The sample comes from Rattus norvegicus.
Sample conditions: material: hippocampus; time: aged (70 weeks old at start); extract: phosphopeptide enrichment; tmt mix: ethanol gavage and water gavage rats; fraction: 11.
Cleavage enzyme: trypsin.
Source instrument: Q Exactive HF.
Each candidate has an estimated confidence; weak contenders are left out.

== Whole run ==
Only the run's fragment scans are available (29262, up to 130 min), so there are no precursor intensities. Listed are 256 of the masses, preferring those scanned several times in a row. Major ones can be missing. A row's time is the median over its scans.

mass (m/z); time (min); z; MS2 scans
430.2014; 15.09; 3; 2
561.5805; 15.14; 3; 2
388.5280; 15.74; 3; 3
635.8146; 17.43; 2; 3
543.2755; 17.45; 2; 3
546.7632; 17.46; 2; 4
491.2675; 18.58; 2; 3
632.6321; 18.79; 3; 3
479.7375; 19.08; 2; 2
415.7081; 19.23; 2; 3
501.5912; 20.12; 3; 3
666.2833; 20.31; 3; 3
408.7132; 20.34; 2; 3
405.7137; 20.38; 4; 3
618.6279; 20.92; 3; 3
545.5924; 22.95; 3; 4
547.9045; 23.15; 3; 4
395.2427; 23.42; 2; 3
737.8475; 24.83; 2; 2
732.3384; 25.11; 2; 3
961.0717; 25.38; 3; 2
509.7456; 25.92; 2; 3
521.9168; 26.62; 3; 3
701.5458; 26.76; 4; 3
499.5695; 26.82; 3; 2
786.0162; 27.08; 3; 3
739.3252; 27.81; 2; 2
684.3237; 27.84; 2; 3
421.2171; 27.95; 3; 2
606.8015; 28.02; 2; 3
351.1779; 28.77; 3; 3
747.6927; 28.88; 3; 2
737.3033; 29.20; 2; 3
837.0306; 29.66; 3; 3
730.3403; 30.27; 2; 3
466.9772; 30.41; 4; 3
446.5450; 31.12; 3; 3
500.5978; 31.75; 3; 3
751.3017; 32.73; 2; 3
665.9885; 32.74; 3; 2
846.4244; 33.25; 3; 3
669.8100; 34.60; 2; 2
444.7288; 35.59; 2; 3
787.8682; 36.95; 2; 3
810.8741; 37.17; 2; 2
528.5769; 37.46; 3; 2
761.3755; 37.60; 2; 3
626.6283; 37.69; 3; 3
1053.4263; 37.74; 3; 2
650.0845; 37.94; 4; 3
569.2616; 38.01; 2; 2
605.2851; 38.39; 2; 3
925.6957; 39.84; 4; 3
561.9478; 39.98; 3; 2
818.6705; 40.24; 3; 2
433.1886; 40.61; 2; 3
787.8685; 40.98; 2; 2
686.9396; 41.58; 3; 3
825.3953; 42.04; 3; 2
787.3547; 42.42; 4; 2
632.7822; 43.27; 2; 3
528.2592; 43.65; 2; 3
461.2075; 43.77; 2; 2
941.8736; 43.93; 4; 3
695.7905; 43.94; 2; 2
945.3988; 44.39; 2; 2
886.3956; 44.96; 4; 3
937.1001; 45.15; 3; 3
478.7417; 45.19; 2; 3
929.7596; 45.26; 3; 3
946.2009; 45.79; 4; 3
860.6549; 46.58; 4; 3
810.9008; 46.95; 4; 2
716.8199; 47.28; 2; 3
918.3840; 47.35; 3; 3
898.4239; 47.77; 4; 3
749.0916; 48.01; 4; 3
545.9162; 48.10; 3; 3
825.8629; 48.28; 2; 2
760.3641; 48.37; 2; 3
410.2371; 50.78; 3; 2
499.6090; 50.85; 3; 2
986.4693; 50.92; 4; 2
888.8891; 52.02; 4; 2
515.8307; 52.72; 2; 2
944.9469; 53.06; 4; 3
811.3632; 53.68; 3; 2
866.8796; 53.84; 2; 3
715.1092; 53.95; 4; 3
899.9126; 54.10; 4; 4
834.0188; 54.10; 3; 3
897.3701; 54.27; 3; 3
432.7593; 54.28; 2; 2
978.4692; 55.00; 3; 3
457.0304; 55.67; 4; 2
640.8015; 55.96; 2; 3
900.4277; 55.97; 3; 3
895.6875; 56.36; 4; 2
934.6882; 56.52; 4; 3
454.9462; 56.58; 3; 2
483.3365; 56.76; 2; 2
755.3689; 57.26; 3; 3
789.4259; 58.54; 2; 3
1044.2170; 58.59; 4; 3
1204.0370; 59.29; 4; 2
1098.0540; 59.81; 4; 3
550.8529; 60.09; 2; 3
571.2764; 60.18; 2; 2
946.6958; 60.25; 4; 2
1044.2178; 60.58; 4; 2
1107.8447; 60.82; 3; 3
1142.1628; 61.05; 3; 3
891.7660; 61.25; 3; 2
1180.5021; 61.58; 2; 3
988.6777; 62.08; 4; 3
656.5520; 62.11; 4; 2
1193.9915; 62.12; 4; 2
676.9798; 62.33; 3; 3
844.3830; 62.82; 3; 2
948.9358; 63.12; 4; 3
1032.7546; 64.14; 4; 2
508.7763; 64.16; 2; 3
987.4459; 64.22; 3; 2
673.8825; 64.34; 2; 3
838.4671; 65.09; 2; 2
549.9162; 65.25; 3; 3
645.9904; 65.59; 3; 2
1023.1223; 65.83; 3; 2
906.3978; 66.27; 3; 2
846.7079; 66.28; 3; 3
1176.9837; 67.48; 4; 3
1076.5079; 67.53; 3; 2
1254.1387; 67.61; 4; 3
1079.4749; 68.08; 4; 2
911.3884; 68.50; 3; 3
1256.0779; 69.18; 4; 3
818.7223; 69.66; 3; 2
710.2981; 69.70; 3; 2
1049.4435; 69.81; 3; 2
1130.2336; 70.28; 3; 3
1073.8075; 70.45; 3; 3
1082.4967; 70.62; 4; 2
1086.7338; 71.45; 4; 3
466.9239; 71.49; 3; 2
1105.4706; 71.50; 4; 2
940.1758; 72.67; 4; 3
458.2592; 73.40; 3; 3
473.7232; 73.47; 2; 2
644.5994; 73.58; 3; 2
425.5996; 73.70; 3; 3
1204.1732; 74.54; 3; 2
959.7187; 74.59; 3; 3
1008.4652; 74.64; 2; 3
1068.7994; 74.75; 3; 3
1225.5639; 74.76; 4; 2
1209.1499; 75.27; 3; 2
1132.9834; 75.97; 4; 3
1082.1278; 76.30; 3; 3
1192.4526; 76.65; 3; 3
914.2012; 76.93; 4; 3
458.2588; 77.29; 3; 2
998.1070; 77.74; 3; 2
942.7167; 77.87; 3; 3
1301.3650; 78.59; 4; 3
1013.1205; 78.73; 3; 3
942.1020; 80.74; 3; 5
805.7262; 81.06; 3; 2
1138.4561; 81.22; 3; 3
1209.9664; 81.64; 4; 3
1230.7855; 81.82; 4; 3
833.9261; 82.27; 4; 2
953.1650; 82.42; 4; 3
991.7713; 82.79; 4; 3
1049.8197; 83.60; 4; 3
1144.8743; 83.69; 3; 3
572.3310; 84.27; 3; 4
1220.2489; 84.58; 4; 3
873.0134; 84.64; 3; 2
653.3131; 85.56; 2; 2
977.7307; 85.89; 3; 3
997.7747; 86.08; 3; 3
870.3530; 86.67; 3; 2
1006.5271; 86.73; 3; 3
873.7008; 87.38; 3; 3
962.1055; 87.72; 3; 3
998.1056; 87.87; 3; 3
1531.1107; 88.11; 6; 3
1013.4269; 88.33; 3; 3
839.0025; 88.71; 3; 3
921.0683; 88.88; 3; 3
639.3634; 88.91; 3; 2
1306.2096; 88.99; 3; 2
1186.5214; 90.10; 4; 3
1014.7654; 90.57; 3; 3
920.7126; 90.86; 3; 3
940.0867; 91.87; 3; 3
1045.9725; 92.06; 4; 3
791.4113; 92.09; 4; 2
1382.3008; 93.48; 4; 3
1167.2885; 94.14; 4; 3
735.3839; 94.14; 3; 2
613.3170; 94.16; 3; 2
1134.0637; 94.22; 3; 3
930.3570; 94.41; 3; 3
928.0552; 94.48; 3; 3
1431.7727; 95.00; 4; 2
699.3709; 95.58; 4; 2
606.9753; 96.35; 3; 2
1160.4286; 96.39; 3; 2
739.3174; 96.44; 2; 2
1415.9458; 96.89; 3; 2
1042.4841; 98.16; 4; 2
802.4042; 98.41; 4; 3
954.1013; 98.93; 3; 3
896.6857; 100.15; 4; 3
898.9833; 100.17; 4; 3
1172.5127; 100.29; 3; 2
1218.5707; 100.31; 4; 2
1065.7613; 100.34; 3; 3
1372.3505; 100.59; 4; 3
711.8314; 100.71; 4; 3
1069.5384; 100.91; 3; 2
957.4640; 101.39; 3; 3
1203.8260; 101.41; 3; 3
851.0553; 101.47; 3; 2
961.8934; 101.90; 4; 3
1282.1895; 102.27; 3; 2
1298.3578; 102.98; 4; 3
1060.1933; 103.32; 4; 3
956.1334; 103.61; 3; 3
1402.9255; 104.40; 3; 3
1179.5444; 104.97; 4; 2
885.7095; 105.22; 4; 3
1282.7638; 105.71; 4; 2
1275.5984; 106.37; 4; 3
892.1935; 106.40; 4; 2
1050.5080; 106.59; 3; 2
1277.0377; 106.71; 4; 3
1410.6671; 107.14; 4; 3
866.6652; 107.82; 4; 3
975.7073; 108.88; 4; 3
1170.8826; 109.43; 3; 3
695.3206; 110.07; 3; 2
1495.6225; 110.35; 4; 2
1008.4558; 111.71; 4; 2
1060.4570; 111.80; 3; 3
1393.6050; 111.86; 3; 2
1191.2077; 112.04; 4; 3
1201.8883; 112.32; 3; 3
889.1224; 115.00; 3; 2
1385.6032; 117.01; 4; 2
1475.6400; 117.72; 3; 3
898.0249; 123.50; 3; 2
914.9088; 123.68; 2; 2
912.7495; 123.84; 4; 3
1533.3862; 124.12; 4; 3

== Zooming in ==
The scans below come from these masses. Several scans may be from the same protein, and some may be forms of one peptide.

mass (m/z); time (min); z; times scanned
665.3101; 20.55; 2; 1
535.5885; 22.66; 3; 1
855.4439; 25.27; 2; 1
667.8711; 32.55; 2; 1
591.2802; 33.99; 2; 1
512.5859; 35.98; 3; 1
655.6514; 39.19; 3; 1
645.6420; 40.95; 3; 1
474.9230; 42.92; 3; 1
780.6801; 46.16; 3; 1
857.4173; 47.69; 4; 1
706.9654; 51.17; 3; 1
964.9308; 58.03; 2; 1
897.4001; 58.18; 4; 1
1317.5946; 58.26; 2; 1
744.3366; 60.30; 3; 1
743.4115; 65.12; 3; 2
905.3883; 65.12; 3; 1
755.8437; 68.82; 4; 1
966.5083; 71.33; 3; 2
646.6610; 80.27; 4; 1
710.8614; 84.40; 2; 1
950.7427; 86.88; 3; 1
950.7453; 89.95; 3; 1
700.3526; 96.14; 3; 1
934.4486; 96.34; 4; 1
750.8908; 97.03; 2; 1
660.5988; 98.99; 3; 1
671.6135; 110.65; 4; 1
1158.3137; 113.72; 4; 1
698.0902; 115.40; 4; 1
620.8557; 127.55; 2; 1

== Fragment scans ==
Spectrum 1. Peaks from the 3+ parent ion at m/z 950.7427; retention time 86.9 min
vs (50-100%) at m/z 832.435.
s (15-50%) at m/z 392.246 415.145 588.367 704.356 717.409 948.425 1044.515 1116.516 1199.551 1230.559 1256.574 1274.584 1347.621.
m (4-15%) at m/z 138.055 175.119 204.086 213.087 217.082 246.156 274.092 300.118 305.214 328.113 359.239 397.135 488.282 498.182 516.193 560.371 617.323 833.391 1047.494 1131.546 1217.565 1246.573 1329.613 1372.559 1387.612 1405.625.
Ions assigned: y1 (175.119), y2 (246.156), y3 (359.239), y4 (488.282), y5 (617.323), y6 (704.356), y7 (833.391), y8 (948.425), y9 (1047.494), y12 (1372.559), b1 (392.246), b3 (588.367), b4 (717.409), b5 (832.435), b7 (1044.515), b8 (1131.546), b9 (1246.573), b10 (1347.621), y10-H3PO4 (1116.516), y11-H3PO4 (1217.565), y12-H3PO4 (1274.584), y13-H3PO4 (1405.625), b10-H2O (1329.613), a3 (560.371), int DP (213.087), int DT (217.082), int PDS (300.118), int DPD (328.113), int DPDS (415.145), int PDSDT (516.193), intact tag (305.214)
First choice: (+304.21)-SPVEDPDSDTMGTS(+79.97)VDESEELAR [probable]
From: Opioid growth factor receptor (Ogfr, Q9QXY4)

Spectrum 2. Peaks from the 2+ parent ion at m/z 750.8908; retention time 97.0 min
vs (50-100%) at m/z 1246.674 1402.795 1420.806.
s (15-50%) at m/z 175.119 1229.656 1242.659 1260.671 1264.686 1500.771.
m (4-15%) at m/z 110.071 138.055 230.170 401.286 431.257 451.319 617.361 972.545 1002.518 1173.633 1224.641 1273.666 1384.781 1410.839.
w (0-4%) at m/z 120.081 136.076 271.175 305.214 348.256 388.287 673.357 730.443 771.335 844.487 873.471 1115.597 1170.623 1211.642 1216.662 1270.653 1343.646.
Ions assigned: y1 (175.119), y3 (401.286), y5 (617.361), y6 (730.443), y7 (844.487), y8 (972.545), b4 (771.335), y2-NH3 (271.175), b2-H3PO4 (431.257), b4-H3PO4 (673.357), b6-H3PO4 (873.471), b7-H3PO4 (1002.518), b8-H3PO4 (1115.597), parent (1500.771), intact tag (305.214)
First choice: (+304.21)-GS(+79.97)QNLSELLR [probable]
From: Signal-induced proliferation-associated 1 like 3 (Sipa1l3, F1LYG2)

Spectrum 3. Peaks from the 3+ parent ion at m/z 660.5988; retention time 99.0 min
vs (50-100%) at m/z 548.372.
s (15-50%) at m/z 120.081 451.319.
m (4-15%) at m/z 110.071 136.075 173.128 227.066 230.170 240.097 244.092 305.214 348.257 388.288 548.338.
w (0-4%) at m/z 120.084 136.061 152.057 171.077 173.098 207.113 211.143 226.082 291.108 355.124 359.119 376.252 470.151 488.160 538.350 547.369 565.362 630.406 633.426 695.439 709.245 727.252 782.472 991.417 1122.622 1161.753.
Ions assigned: no ion series assigned
First choice: no peptide assigned

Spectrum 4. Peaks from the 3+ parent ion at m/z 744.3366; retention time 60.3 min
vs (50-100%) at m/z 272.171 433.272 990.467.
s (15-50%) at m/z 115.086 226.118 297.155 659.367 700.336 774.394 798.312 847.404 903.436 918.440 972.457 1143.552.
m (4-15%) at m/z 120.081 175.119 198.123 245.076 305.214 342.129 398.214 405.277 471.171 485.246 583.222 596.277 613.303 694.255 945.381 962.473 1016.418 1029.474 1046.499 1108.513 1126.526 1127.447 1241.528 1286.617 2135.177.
Ions assigned: y1 (175.119), y2 (272.171), y5 (583.222), y7 (798.312), y8 (945.381), y9 (1016.418), y11 (1241.528), b1 (433.272), b3 (659.367), b4 (774.394), b5 (903.436), b6 (990.467), b9 (1286.617), y4-H3PO4 (398.214), y5-H3PO4 (485.246), y6-H3PO4 (613.303), y6-NH3 (694.255), y7-H3PO4 (700.336), y8-H3PO4 (847.404), y9-H3PO4 (918.440), y10-H3PO4 (1046.499), y10-NH3 (1127.447), y11-H3PO4 (1143.552), b6-H2O (972.457), a1 (405.277), a6 (962.473), int PQ-CO (198.123), int PQ (226.118), int ED (245.076), int PQA (297.155), int PED (342.129), int PEDE (471.171), immonium F (120.081), intact tag (305.214)
First choice: (+304.21)-QPEDESPQAFSQSGS(+79.97)PR [confident]
From: Membrane-associated guanylate kinase, WW and PDZ domain-containing protein 3 (Magi3, Q9JK71)

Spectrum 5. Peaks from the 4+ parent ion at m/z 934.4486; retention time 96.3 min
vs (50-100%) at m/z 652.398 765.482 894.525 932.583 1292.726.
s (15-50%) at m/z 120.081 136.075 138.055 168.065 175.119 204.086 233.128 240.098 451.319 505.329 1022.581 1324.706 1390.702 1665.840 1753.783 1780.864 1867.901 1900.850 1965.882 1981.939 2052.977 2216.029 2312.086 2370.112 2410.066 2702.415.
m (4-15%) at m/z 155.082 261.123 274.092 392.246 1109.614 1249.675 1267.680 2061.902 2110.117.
Ions assigned: y1 (175.119), y5 (932.583), y9 (1390.702), y14 (1965.882), b1 (392.246), b2 (505.329), b3 (652.398), b4 (765.482), b5 (894.525), b6 (1022.581), b7 (1109.614), b9 (1267.680), b10 (1324.706), y9-H3PO4 (1292.726), y12-H3PO4 (1665.840), y14-H3PO4 (1867.901), y15-H3PO4 (1981.939), y15-H2O (2061.902), y16-H3PO4 (2052.977), y17-H3PO4 (2216.029), y19-H3PO4 (2370.112), b9-H2O (1249.675), int GP (155.082), int PY-CO (233.128), int PY (261.123), immonium F (120.081), immonium Y (136.075)
First choice: (+304.21)-SLFLEQSSAGPYANSDEEDGYAS(+79.97)PEVK(+304.21)R [confident]
From: RIMS binding protein 2 (Rimbp2, D4A2L1)

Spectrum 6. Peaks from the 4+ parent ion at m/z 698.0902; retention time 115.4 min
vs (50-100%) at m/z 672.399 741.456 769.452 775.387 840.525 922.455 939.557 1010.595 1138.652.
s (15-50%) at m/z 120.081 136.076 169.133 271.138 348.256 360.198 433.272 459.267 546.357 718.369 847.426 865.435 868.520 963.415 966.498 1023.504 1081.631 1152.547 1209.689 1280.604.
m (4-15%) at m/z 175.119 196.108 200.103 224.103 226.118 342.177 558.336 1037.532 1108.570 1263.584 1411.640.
Ions assigned: y1 (175.119), y3 (360.198), y4 (459.267), y5 (558.336), y6 (718.369), y7 (775.387), y8 (922.455), y9 (1023.504), y10 (1152.547), y11 (1280.604), y12 (1411.640), b2 (433.272), b3 (546.357), b7 (966.498), b8 (1037.532), b9 (1108.570), y11-NH3 (1263.584), b5-H3PO4 (672.399), b6-H3PO4 (769.452), b7-H3PO4 (868.520), b8-H3PO4 (939.557), b9-H3PO4 (1010.595), b10-H3PO4 (1081.631), b11-H3PO4 (1138.652), b12-H3PO4 (1209.689), int AAG (200.103), int AAAG (271.138), immonium F (120.081)
First choice: (+304.21)-GALGS(+79.97)PVAAAGAAMQETFGC(+57.02)VVANR [confident]
From: Intracellular hyaluronan-binding protein 4 (Habp4, A1L1K8)

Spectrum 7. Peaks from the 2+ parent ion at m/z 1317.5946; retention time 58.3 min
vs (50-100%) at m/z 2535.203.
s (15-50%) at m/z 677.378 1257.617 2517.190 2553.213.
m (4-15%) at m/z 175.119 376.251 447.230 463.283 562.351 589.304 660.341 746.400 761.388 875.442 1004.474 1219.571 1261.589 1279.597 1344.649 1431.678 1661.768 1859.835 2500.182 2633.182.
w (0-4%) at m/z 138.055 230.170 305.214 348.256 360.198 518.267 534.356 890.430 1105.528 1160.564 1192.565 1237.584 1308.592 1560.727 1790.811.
Ions assigned: y1 (175.119), y3 (360.198), y4 (447.230), y5 (518.267), y6 (589.304), y7 (660.341), y8 (761.388), y9 (890.430), y10 (1004.474), y12 (1160.564), y13 (1257.617), y14 (1344.649), y15 (1431.678), y16 (1560.727), y17 (1661.768), y18 (1790.811), b1 (376.251), b2 (463.283), b3 (562.351), b4 (677.378), y19-H3PO4 (1859.835), b5-H3PO4 (746.400), b6-H3PO4 (875.442), b8-H3PO4 (1105.528), b9-H3PO4 (1192.565), b10-H3PO4 (1279.597), a1 (348.256), a3 (534.356), parent-H2O++ (1308.592), intact tag (305.214)
First choice: (+304.21)-ASVDS(+79.97)ETESSPGVNETAAASGQR [confident]
From: mRNA cap guanine-N(7) methyltransferase (Rnmt, Q5U2U7)

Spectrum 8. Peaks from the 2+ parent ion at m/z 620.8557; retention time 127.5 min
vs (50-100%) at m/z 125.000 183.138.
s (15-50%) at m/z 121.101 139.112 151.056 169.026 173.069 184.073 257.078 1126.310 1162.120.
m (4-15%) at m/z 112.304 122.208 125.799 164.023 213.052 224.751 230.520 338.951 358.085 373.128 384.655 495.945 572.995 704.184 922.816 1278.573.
Ions assigned: no ion series assigned
First choice: unknown

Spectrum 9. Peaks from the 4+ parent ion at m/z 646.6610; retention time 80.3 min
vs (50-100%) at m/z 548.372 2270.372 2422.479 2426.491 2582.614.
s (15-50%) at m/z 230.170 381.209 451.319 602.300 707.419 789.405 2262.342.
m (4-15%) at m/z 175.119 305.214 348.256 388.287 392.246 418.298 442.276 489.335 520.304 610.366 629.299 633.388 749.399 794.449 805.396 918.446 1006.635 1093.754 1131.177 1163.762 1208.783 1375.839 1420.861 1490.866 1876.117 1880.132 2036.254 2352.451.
Ions assigned: y1 (451.319), y2 (548.372), y4 (1093.754), y5 (1208.783), y7 (1420.861), b1 (418.298), b2 (489.335), b5 (1163.762), b7 (1375.839), b8 (1490.866), b10 (2036.254), intact tag (305.214)
First choice: (+304.21)-LAIK(+304.21)EPDDK(+304.21)IPK(+304.21) [confident]
From: ATP-dependent 6-phosphofructokinase, platelet type (Pfkp, P47860)

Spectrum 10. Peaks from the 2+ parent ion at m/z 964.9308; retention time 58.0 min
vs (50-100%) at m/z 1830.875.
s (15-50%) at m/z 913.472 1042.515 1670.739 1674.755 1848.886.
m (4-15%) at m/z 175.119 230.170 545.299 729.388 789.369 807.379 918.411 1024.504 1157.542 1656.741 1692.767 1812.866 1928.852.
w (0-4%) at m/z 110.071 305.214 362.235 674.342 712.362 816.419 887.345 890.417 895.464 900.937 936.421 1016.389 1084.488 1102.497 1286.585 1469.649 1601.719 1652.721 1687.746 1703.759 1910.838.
Ions assigned: y1 (175.119), y7 (729.388), y8 (816.419), y9 (913.472), y10 (1042.515), y11 (1157.542), y12 (1286.585), b1 (362.235), b6 (887.345), b7 (1016.389), y7-NH3 (712.362), y9-H2O (895.464), y10-H2O (1024.504), y15-H3PO4 (1469.649), b4-H3PO4 (545.299), b5-H3PO4 (674.342), b6-H3PO4 (789.369), b7-H3PO4 (918.411), b9-H3PO4 (1102.497), parent (1928.852), intact tag (305.214)
First choice: (+304.21)-GGGS(+79.97)EDEPSPGGLTER [confident]
From: mRNA cap guanine-N(7) methyltransferase (Rnmt, Q5U2U7)

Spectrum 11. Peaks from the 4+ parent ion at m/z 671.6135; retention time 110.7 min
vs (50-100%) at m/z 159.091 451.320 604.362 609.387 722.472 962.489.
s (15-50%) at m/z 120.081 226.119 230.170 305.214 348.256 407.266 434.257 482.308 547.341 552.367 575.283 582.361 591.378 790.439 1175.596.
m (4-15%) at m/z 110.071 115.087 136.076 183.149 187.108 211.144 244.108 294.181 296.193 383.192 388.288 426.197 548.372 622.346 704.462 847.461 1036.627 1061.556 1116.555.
Ions assigned: y1 (451.320), y2 (552.367), y3 (609.387), y4 (722.472), y8 (1036.627), b1 (434.257), b2 (547.341), b3 (604.362), b4 (790.439), b5 (847.461), b6 (962.489), b7 (1061.556), b9 (1175.596), y3-H2O (591.378), y3-H2O++ (296.193), y4-H2O (704.462), int GW (244.108), immonium W (159.091), intact tag (305.214)
First choice: (+304.21)-EIGWGDVGGWTGQGGSILGTK(+304.21) [confident]
From: ATP-dependent 6-phosphofructokinase, platelet type (Pfkp, P47860)

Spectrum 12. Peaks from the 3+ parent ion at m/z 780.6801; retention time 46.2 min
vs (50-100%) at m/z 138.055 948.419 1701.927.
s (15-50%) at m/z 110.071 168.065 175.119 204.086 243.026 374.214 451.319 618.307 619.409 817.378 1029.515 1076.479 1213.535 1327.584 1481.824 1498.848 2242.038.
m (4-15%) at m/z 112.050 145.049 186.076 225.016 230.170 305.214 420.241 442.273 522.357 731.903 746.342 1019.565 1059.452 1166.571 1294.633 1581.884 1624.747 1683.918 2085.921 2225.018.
Ions assigned: y1 (175.119), y3 (374.214), y6 (746.342), y7 (817.378), y8 (948.419), y9 (1076.479), y10 (1213.535), y11 (1327.584), y14 (1624.747), b1 (420.241), y9-NH3 (1059.452), b3-H3PO4 (618.307), b7-H3PO4 (1029.515), b8-H3PO4 (1166.571), b9-H3PO4 (1294.633), immonium H (110.071), intact tag (305.214)
First choice: (+304.21)-DES(+79.97)PSINHQMAQEDAQR [confident]
From: Annexin (Anxa7, F7F6D1)

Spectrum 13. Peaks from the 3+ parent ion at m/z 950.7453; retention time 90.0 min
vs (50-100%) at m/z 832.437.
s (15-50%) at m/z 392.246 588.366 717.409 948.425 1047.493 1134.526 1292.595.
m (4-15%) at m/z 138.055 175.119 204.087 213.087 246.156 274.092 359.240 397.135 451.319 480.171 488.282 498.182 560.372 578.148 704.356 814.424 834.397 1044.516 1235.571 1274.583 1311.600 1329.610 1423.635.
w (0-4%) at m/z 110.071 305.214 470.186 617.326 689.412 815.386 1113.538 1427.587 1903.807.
The same precursor as scan 1, but 3 min later. A modification may sit on another residue here, which would move the fragments between the two sites. Recurring here: that scan's y1, y2, y3, y4, y5, y6, y8 and y9.
Ions assigned: y1 (175.119), y2 (246.156), y3 (359.240), y4 (488.282), y5 (617.326), y6 (704.356), y8 (948.425), y9 (1047.493), y10 (1134.526), y11 (1235.571), y12 (1292.595), y13 (1423.635), b1 (392.246), b3 (588.366), b4 (717.409), b5 (832.437), b7 (1044.516), b10 (1427.587), y7-H2O (815.386), y12-H2O (1274.583), b5-H2O (814.424), b8-H3PO4 (1113.538), b10-H3PO4 (1329.610), a3 (560.372), a4 (689.412), int DP (213.087), intact tag (305.214)
First choice: (+304.21)-SPVEDPDS(+79.97)DTMGTSVDESEELAR [probable] or (+304.21)-SPVEDPDSDT(+79.97)MGTSVDESEELAR [unlikely]
The doubt is over which residue is modified.
From: Opioid growth factor receptor (Ogfr, Q9QXY4)

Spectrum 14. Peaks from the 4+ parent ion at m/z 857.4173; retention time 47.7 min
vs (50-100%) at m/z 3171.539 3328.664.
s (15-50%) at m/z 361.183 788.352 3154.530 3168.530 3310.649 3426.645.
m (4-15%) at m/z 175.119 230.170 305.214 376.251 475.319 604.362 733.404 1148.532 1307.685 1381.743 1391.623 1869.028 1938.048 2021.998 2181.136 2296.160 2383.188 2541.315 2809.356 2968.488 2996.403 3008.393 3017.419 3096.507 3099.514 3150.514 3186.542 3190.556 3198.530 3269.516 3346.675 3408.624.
Ions assigned: y1 (175.119), y3 (361.183), y8 (788.352), y10 (1307.685), y12 (1869.028), b1 (376.251), b2 (475.319), b3 (604.362), b4 (733.404), b8 (1148.532), b10 (1391.623), y13-H3PO4 (1938.048), y15-H3PO4 (2181.136), y16-H3PO4 (2296.160), b13-H3PO4 (2021.998), b15-H3PO4 (2541.315), b20-H3PO4 (2968.488), b22-H3PO4 (3154.530), parent (3426.645), intact tag (305.214)
First choice: (+304.21)-AVEEQGDDQDS(+79.97)EK(+304.21)SK(+304.21)PAGSDGER [confident]
From: Heterogeneous nuclear ribonucleoprotein U-like 2 (Hnrnpul2, D4ABT8)

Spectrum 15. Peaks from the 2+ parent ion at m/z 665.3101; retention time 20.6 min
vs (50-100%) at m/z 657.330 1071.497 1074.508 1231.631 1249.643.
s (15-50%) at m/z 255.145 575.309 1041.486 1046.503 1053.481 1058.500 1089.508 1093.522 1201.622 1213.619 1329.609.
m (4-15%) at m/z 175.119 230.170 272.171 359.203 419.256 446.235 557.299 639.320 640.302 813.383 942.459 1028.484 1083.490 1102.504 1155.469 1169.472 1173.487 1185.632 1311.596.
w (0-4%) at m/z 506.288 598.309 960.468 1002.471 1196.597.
Ions assigned: y1 (175.119), y2 (272.171), y3 (359.203), y4 (446.235), y6 (657.330), b1 (419.256), b2 (506.288), y2-NH3 (255.145), y6-H2O (639.320), y6-NH3 (640.302), y8-H3PO4 (813.383), b3-H3PO4 (575.309), b7-H3PO4 (960.468), parent (1329.609)
First choice: (+304.21)-NSS(+79.97)PNSSPR [confident]
From: ubiquitinyl hydrolase 1 (Usp32, A0ABK0LXJ2)

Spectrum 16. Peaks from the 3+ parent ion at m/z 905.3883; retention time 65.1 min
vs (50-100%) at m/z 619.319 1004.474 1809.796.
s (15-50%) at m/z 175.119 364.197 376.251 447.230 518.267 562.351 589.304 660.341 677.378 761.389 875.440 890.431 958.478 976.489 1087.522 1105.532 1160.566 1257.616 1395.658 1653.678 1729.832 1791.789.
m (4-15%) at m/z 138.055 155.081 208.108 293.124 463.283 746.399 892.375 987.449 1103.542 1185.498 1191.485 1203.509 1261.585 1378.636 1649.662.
Compared with scan 7, the neutral mass is about 79.97 Da heavier. Recurring here: that scan's y5, y6, y7, y8, y9, y10, y12 and y13.
Ions assigned: y1 (175.119), y4 (447.230), y5 (518.267), y6 (589.304), y7 (660.341), y8 (761.389), y9 (890.431), y10 (1004.474), y11 (1103.542), y12 (1160.566), y13 (1257.616), b1 (376.251), b2 (463.283), b3 (562.351), b4 (677.378), b8 (1203.509), y10-NH3 (987.449), b5-H3PO4 (746.399), b6-H3PO4 (875.440), b7-H3PO4 (976.489), b8-H3PO4 (1105.532), b8-H2O (1185.498), int PG (155.081)
First choice: (+304.21)-ASVDS(+79.97)ETESS(+79.97)PGVNETAAASGQR [probable]
From: mRNA cap guanine-N(7) methyltransferase (Rnmt, Q5U2U7)

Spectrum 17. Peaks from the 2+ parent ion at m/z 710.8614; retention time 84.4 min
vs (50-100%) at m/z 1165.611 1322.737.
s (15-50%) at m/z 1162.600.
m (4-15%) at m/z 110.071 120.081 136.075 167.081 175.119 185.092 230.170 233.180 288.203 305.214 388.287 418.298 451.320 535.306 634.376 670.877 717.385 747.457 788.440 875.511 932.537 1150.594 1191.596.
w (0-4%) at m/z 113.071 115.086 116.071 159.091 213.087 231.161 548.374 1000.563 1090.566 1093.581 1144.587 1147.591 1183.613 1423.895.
Ions assigned: y1 (175.119), b2 (535.306), b3 (634.376), b4 (747.457), b5 (875.511), b6 (932.537), y7-H3PO4 (788.440), immonium F (120.081), intact tag (305.214)
First choice: (+304.21)-TEVLQGFS(+79.97)R [probable]
From: RAP1, GTPase activating protein 1, isoform CRA_a (Rap1gap, A6ITE4)

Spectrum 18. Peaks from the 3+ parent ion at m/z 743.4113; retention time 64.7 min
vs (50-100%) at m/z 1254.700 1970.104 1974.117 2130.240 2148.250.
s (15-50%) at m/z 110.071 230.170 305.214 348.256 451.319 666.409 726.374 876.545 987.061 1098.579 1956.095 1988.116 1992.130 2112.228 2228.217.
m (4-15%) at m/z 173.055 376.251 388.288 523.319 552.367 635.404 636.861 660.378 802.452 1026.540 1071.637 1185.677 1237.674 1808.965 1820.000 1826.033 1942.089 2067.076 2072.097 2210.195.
Ions assigned: y1 (451.319), y2 (552.367), y3 (666.409), y5 (876.545), b1 (376.251), b2 (523.319), b3 (660.378), b5 (802.452), b7 (1071.637), b8 (1185.677), b9-H3PO4 (1254.700), a1 (348.256), parent (2228.217), immonium H (110.071), intact tag (305.214)
First choice: (+304.21)-AFHAALRNS(+79.97)PINTK(+304.21) [confident]
From: Actin-related protein 2/3 complex subunit 5-like protein (Arpc5l, A1L108)

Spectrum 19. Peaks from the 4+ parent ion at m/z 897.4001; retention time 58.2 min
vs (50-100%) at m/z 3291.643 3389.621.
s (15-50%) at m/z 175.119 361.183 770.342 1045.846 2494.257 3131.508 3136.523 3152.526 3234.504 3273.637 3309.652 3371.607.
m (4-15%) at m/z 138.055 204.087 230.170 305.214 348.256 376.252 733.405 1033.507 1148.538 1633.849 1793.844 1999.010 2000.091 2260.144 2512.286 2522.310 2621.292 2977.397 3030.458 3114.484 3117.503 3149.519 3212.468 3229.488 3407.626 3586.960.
Against scan 14, this peptide measures about 159.93 Da heavier. The peaks in common include that scan's b1, b4, b8, y1 and y3.
Ions assigned: y1 (175.119), y3 (361.183), b1 (376.252), b4 (733.405), b7 (1033.507), b8 (1148.538), y8-H3PO4 (770.342), b15-H3PO4 (2621.292), a1 (348.256), intact tag (305.214)
First choice: (+304.21)-AVEEQGDDQDS(+79.97)EK(+304.21)S(+79.97)K(+304.21)PAGS(+79.97)DGER [probable]
From: Heterogeneous nuclear ribonucleoprotein U-like 2 (Hnrnpul2, D4ABT8)

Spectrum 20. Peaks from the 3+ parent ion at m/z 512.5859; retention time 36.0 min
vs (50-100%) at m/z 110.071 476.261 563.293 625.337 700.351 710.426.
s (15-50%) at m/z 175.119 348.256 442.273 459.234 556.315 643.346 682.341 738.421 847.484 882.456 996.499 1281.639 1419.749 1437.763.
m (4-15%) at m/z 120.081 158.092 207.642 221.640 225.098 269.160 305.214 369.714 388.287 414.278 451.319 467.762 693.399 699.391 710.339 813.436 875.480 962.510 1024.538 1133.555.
Ions assigned: y1 (175.119), y4 (476.261), y5 (563.293), y6 (700.351), y7 (813.436), b1 (442.273), b1++ (221.640), b2 (556.315), y1-NH3 (158.092), y4-NH3 (459.234), y6-H2O (682.341), y8-H3PO4 (882.456), y9-H3PO4 (996.499), b3-H3PO4 (625.337), b4-H3PO4 (738.421), b4-H3PO4++ (369.714), b5-H3PO4 (875.480), b6-H3PO4 (962.510), a1 (414.278), int HS (225.098), immonium H (110.071), immonium F (120.081), intact tag (305.214)
First choice: (+304.21)-HNS(+79.97)IHSPGFR [confident]
From: Thrombospondin type 1 domain containing 1 (Thsd1, D3ZW62)

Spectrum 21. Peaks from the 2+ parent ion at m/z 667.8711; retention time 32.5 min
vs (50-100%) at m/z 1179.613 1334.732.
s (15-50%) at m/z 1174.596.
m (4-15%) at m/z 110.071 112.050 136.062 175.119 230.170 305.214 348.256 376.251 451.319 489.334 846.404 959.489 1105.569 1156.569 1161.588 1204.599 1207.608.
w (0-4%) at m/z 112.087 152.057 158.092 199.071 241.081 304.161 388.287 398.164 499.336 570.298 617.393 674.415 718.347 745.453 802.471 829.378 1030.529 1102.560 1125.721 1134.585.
Ions assigned: y1 (175.119), y2 (304.161), y7 (718.347), y8 (846.404), y9 (959.489), b1 (376.251), b2 (489.334), b3 (617.393), b4 (674.415), b5 (745.453), b6 (802.471), y1-NH3 (158.092), y8-NH3 (829.378), a1 (348.256), parent (1334.732), immonium R-NH3 (112.087), intact tag (305.214)
First choice: (+304.21)-AIQGAGTQER [confident]
From: Annexin (Anxa7, F7F6D1)

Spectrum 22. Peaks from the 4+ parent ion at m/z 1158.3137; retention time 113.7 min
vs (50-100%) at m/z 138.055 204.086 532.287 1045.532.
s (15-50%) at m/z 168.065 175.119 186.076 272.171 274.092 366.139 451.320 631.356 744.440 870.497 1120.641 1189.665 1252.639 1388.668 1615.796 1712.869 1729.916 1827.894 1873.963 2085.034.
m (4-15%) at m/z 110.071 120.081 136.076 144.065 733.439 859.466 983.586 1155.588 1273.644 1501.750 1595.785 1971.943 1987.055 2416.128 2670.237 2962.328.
Ions assigned: y1 (175.119), y2 (272.171), y4 (532.287), y5 (631.356), y6 (744.440), y7 (859.466), y9 (1045.532), y11 (1273.644), y12 (1388.668), y13 (1501.750), y14 (1615.796), b4 (733.439), b5 (870.497), b6 (983.586), b7 (1120.641), b12 (1712.869), b13 (1827.894), b15 (1971.943), b16 (2085.034), b8-H3PO4 (1189.665), b11-H2O (1595.785), b13-H3PO4 (1729.916), b15-H3PO4 (1873.963), b16-H3PO4 (1987.055), b23-NH3 (2670.237), immonium H (110.071), immonium Y (136.076)
First choice: (+304.21)-DSILHLHS(+79.97)PTQVDSGITDNGGGTLDVNIDDIGEDIVPYPR at M+1 [likely] or (+304.21)-DSILHLHS(+79.97)PTQVDSGITDN(+0.98)GGGTLDVNIDDIGEDIVPYPR [unlikely]
The 1 Da shift has two readings: isotope or deamidation.
From: RIMS binding protein 2 (Rimbp2, D4A2L1)

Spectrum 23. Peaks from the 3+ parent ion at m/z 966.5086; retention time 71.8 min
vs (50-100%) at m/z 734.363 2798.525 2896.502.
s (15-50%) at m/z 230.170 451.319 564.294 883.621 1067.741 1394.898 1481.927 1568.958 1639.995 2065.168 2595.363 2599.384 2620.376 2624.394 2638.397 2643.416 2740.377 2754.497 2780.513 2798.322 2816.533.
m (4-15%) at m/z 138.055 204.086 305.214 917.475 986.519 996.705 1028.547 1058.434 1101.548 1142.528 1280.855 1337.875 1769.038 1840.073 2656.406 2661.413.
Ions assigned: y1 (451.319), y2 (883.621), y3 (996.705), y4 (1067.741), y7 (1280.855), y8 (1337.875), y9 (1394.898), y10 (1481.927), y11 (1568.958), y12 (1639.995), y13 (1769.038), y14 (1840.073), b3 (564.294), b7 (1058.434), b5-H3PO4 (734.363), intact tag (305.214)
First choice: (+304.21)-GSDTS(+79.97)PEAEASSGGGGVALK(+304.21)K(+304.21) [probable] or (+304.21)-GSDT(+79.97)SPEAEASSGGGGVALK(+304.21)K(+304.21) [unlikely]
The doubt is over which residue is modified.
From: Large neutral amino acids transporter small subunit 2 (Slc7a8, Q9WVR6)

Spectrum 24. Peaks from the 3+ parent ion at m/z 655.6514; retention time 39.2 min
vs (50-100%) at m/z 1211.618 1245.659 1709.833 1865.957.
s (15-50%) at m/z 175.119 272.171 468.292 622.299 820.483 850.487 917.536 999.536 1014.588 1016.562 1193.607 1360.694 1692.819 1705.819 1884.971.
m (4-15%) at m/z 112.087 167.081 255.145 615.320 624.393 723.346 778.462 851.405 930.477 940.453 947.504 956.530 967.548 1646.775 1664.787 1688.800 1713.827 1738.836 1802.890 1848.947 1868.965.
Ions assigned: y1 (175.119), y2 (272.171), y4 (468.292), y5 (624.393), y7 (850.487), b3 (622.299), b4 (723.346), b5 (851.405), y2-NH3 (255.145), y9-H3PO4 (1016.562), y11-H3PO4 (1245.659), y12-H3PO4 (1360.694), immonium R-NH3 (112.087)
First choice: (+304.21)-SDDTQPS(+79.97)PERPVPR [confident]
From: RIMS binding protein 2 (Rimbp2, D4A2L1)

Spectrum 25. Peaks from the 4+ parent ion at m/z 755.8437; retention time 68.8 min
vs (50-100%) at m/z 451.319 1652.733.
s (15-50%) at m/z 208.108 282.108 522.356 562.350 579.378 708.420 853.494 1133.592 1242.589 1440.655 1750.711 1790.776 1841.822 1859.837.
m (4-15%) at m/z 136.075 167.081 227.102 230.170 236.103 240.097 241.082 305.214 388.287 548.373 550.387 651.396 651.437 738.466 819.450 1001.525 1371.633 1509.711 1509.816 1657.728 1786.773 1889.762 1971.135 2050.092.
Ions assigned: no ion series assigned
First choice: unassigned

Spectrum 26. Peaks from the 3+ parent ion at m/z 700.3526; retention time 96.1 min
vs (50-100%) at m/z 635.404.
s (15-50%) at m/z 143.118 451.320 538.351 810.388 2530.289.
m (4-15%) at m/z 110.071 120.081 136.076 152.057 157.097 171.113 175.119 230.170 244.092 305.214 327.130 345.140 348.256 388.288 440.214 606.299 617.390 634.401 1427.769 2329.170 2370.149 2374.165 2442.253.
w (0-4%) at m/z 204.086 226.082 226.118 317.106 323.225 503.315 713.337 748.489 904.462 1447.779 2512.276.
Ions assigned: no ion series assigned
First choice: no peptide assigned

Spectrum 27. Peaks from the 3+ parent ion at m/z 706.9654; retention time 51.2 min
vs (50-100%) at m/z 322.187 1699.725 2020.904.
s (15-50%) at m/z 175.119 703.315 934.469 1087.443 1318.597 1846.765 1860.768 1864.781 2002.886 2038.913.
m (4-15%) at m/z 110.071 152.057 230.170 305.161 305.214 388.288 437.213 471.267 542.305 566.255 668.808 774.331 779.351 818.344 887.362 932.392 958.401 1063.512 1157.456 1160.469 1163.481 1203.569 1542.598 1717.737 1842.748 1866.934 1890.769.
Ions assigned: y1 (175.119), y2 (322.187), y3 (437.213), y4 (566.255), y5 (703.315), y6 (818.344), b5 (934.469), b6 (1063.512), y2-NH3 (305.161), y7-H3PO4 (887.362), y8-H3PO4 (958.401), y9-H3PO4 (1087.443), b8-H3PO4 (1203.569), b9-H3PO4 (1318.597), b12-H3PO4 (1699.725), immonium H (110.071), intact tag (305.214)
First choice: (+304.21)-RDGWDEAS(+79.97)DHEDFR [confident]
From: RIMS binding protein 2 (Rimbp2, D4A2L1)

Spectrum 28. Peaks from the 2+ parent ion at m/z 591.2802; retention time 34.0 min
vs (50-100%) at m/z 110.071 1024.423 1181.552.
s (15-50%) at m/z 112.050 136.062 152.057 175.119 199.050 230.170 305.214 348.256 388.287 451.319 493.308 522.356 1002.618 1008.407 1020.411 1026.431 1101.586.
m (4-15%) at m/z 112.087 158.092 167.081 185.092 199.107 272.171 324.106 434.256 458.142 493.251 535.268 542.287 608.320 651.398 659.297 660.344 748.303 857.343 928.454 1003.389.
Ions assigned: y1 (175.119), y6 (748.303), b1 (434.256), b3 (608.320), y1-NH3 (158.092), y3-NH3 (458.142), parent-H3PO4++ (542.287), parent (1181.552), immonium R-NH3 (112.087), intact tag (305.214)
First choice: (+304.21)-ESSVGY(+79.97)R [probable]
From: Ras and Rab interactor 1 (Rin1, P97680)

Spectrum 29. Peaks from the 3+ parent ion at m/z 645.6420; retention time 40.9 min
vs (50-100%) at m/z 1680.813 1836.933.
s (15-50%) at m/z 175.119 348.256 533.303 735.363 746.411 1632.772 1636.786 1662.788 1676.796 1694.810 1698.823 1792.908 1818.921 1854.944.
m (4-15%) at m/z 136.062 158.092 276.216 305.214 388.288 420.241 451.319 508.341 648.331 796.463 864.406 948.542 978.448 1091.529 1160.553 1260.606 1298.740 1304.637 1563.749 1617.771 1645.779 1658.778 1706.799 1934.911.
Ions assigned: y1 (175.119), y5 (533.303), y6 (648.331), y7 (735.363), y8 (864.406), y9 (978.448), y10 (1091.529), b1 (420.241), y1-NH3 (158.092), y11-H3PO4 (1160.553), b4-H3PO4 (746.411), b9-H3PO4 (1304.637), b12-H3PO4 (1563.749), parent (1934.911), intact tag (305.214)
First choice: (+304.21)-DRTS(+79.97)LNESDTTGVR [probable] or (+304.21)-DRT(+79.97)SLNESDTTGVR [unlikely]
The doubt is over which residue is modified.
From: StAR-related lipid transfer protein 13 (Stard13, D3ZU63)

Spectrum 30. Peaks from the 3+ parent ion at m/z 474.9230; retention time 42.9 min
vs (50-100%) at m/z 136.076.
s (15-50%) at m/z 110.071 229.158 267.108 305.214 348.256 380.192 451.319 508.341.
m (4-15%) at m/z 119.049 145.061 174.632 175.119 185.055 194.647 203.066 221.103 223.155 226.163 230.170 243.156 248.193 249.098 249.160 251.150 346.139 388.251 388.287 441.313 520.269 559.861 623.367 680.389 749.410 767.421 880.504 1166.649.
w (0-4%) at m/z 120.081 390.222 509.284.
Ions assigned: y1 (451.319), y1++ (226.163), y2 (508.341), y3 (623.367), y4 (680.389), y5 (767.421), y6 (880.504), y7++ (509.284), y5-H2O (749.410), a2 (249.160), int SG (145.061), int HL-CO (223.155), int EH-H2O (249.098), int HL (251.150), int EH (267.108), int LEH (380.192), immonium H (110.071), immonium Y (136.076), intact tag (305.214)
First choice: YLEHLSGDGK(+304.21) [confident]
From: ATP-dependent 6-phosphofructokinase, platelet type (Pfkp, P47860)

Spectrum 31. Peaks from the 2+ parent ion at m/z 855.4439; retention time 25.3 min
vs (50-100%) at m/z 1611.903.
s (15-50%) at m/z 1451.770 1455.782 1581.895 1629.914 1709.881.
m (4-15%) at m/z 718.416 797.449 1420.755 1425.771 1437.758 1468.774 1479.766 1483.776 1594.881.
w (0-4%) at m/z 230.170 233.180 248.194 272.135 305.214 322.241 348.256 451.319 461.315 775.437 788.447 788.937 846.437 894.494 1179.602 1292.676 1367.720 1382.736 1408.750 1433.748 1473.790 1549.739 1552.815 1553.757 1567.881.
Ions assigned: y1 (451.319), y8 (894.494), b1 (461.315), b4-H3PO4 (718.416), b5-H3PO4 (775.437), parent-H2O++ (846.437), parent (1709.881), intact tag (305.214)
First choice: (+304.21)-RTSS(+79.97)GGGGGTGK(+304.21) [possible] or (+304.21)-RTS(+79.97)SGGGGGTGK(+304.21) [unlikely] or (+304.21)-RT(+79.97)SSGGGGGTGK(+304.21) [unlikely]
The doubt is over which residue is modified.
From: ERC protein 2 (Erc2, Q8K3M6)

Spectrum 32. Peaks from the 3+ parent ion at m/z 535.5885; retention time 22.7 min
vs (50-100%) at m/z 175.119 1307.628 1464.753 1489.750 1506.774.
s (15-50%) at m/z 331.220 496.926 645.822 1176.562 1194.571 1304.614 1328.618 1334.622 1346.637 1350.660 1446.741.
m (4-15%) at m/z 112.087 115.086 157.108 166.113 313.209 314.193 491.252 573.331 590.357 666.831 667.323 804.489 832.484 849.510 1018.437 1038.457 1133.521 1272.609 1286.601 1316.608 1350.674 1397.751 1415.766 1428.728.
Ions assigned: y1 (175.119), y2 (331.220), y2++ (166.113), b2 (590.357), b4 (832.484), y1-H2O (157.108), y2-H2O (313.209), y2-NH3 (314.193), b2-NH3 (573.331), b7-H3PO4 (1176.562), b8-H3PO4++ (666.831), a4 (804.489), immonium R-NH3 (112.087)
First choice: (+304.21)-ERLES(+79.97)C(+57.02)DRR [confident]
From: Cytochrome b-c1 complex subunit 6, mitochondrial (Uqcrh, Q5M9I5)

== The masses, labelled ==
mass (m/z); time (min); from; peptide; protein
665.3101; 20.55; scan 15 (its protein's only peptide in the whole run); (+304.21)-NSS(+79.97)PNSSPR; Usp32 (rests on one peptide)
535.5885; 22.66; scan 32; (+304.21)-ERLES(+79.97)C(+57.02)DRR; Uqcrh
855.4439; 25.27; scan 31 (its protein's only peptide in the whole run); (+304.21)-RTSS(+79.97)GGGGGTGK(+304.21) (site uncertain); Erc2 (rests on one peptide)
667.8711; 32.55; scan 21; (+304.21)-AIQGAGTQER; Anxa7
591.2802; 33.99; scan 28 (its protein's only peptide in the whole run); (+304.21)-ESSVGY(+79.97)R; Rin1 (rests on one peptide)
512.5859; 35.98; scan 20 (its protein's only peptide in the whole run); (+304.21)-HNS(+79.97)IHSPGFR; Thsd1 (rests on one peptide)
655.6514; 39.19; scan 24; (+304.21)-SDDTQPS(+79.97)PERPVPR; Rimbp2
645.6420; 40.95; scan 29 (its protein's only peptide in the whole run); (+304.21)-DRTS(+79.97)LNESDTTGVR (site uncertain); Stard13 (rests on one peptide)
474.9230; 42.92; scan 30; YLEHLSGDGK(+304.21); Pfkp
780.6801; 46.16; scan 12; (+304.21)-DES(+79.97)PSINHQMAQEDAQR; Anxa7
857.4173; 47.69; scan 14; (+304.21)-AVEEQGDDQDS(+79.97)EK(+304.21)SK(+304.21)PAGSDGER; Hnrnpul2
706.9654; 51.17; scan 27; (+304.21)-RDGWDEAS(+79.97)DHEDFR; Rimbp2
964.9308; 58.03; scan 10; (+304.21)-GGGS(+79.97)EDEPSPGGLTER; Rnmt
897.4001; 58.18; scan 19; (+304.21)-AVEEQGDDQDS(+79.97)EK(+304.21)S(+79.97)K(+304.21)PAGS(+79.97)DGER; Hnrnpul2
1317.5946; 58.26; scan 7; (+304.21)-ASVDS(+79.97)ETESSPGVNETAAASGQR; Rnmt
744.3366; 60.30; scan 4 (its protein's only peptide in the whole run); (+304.21)-QPEDESPQAFSQSGS(+79.97)PR; Magi3 (rests on one peptide)
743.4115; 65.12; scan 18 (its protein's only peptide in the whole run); (+304.21)-AFHAALRNS(+79.97)PINTK(+304.21); Arpc5l (rests on one peptide)
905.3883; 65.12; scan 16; (+304.21)-ASVDS(+79.97)ETESS(+79.97)PGVNETAAASGQR; Rnmt
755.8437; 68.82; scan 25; no label; -
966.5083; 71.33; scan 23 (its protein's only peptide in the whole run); (+304.21)-GSDTS(+79.97)PEAEASSGGGGVALK(+304.21)K(+304.21) (site uncertain); Slc7a8 (rests on one peptide)
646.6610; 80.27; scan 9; (+304.21)-LAIK(+304.21)EPDDK(+304.21)IPK(+304.21); Pfkp
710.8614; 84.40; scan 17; (+304.21)-TEVLQGFS(+79.97)R; Rap1gap
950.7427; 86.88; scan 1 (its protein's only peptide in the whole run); (+304.21)-SPVEDPDSDTMGTS(+79.97)VDESEELAR; Ogfr (rests on one peptide)
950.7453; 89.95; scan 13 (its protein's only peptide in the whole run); (+304.21)-SPVEDPDS(+79.97)DTMGTSVDESEELAR (site uncertain); Ogfr (rests on one peptide)
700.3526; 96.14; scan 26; no label; -
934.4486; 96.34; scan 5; (+304.21)-SLFLEQSSAGPYANSDEEDGYAS(+79.97)PEVK(+304.21)R; Rimbp2
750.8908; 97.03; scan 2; (+304.21)-GS(+79.97)QNLSELLR; Sipa1l3
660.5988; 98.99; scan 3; no label; -
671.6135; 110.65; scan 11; (+304.21)-EIGWGDVGGWTGQGGSILGTK(+304.21); Pfkp
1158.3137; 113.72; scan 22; (+304.21)-DSILHLHS(+79.97)PTQVDSGITDNGGGTLDVNIDDIGEDIVPYPR at M+1 (uncertain); Rimbp2
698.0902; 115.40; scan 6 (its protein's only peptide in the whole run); (+304.21)-GALGS(+79.97)PVAAAGAAMQETFGC(+57.02)VVANR; Habp4 (rests on one peptide)
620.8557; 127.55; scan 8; no label; -

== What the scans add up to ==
- Scans 5, 22, 24 and 27: 4 peptides of RIMS binding protein 2 (Rimbp2, D4A2L1). These scans cover residues 283-322, 711-738 and 988-1015 of its 1354 residues.
- Scans 7, 10 and 16: 2 peptides of mRNA cap guanine-N(7) methyltransferase (Rnmt, Q5U2U7). These scans cover residues 7-29 and 91-106 of its 461 residues.
- Scans 9, 11 and 30: 3 peptides of ATP-dependent 6-phosphofructokinase, platelet type (Pfkp, P47860). These scans cover residues 16-25, 397-408 and 460-480 of its 788 residues.
- Scans 12 and 21: 2 peptides of Annexin (Anxa7, F7F6D1). These scans cover residues 278-287 and 341-357 of its 497 residues.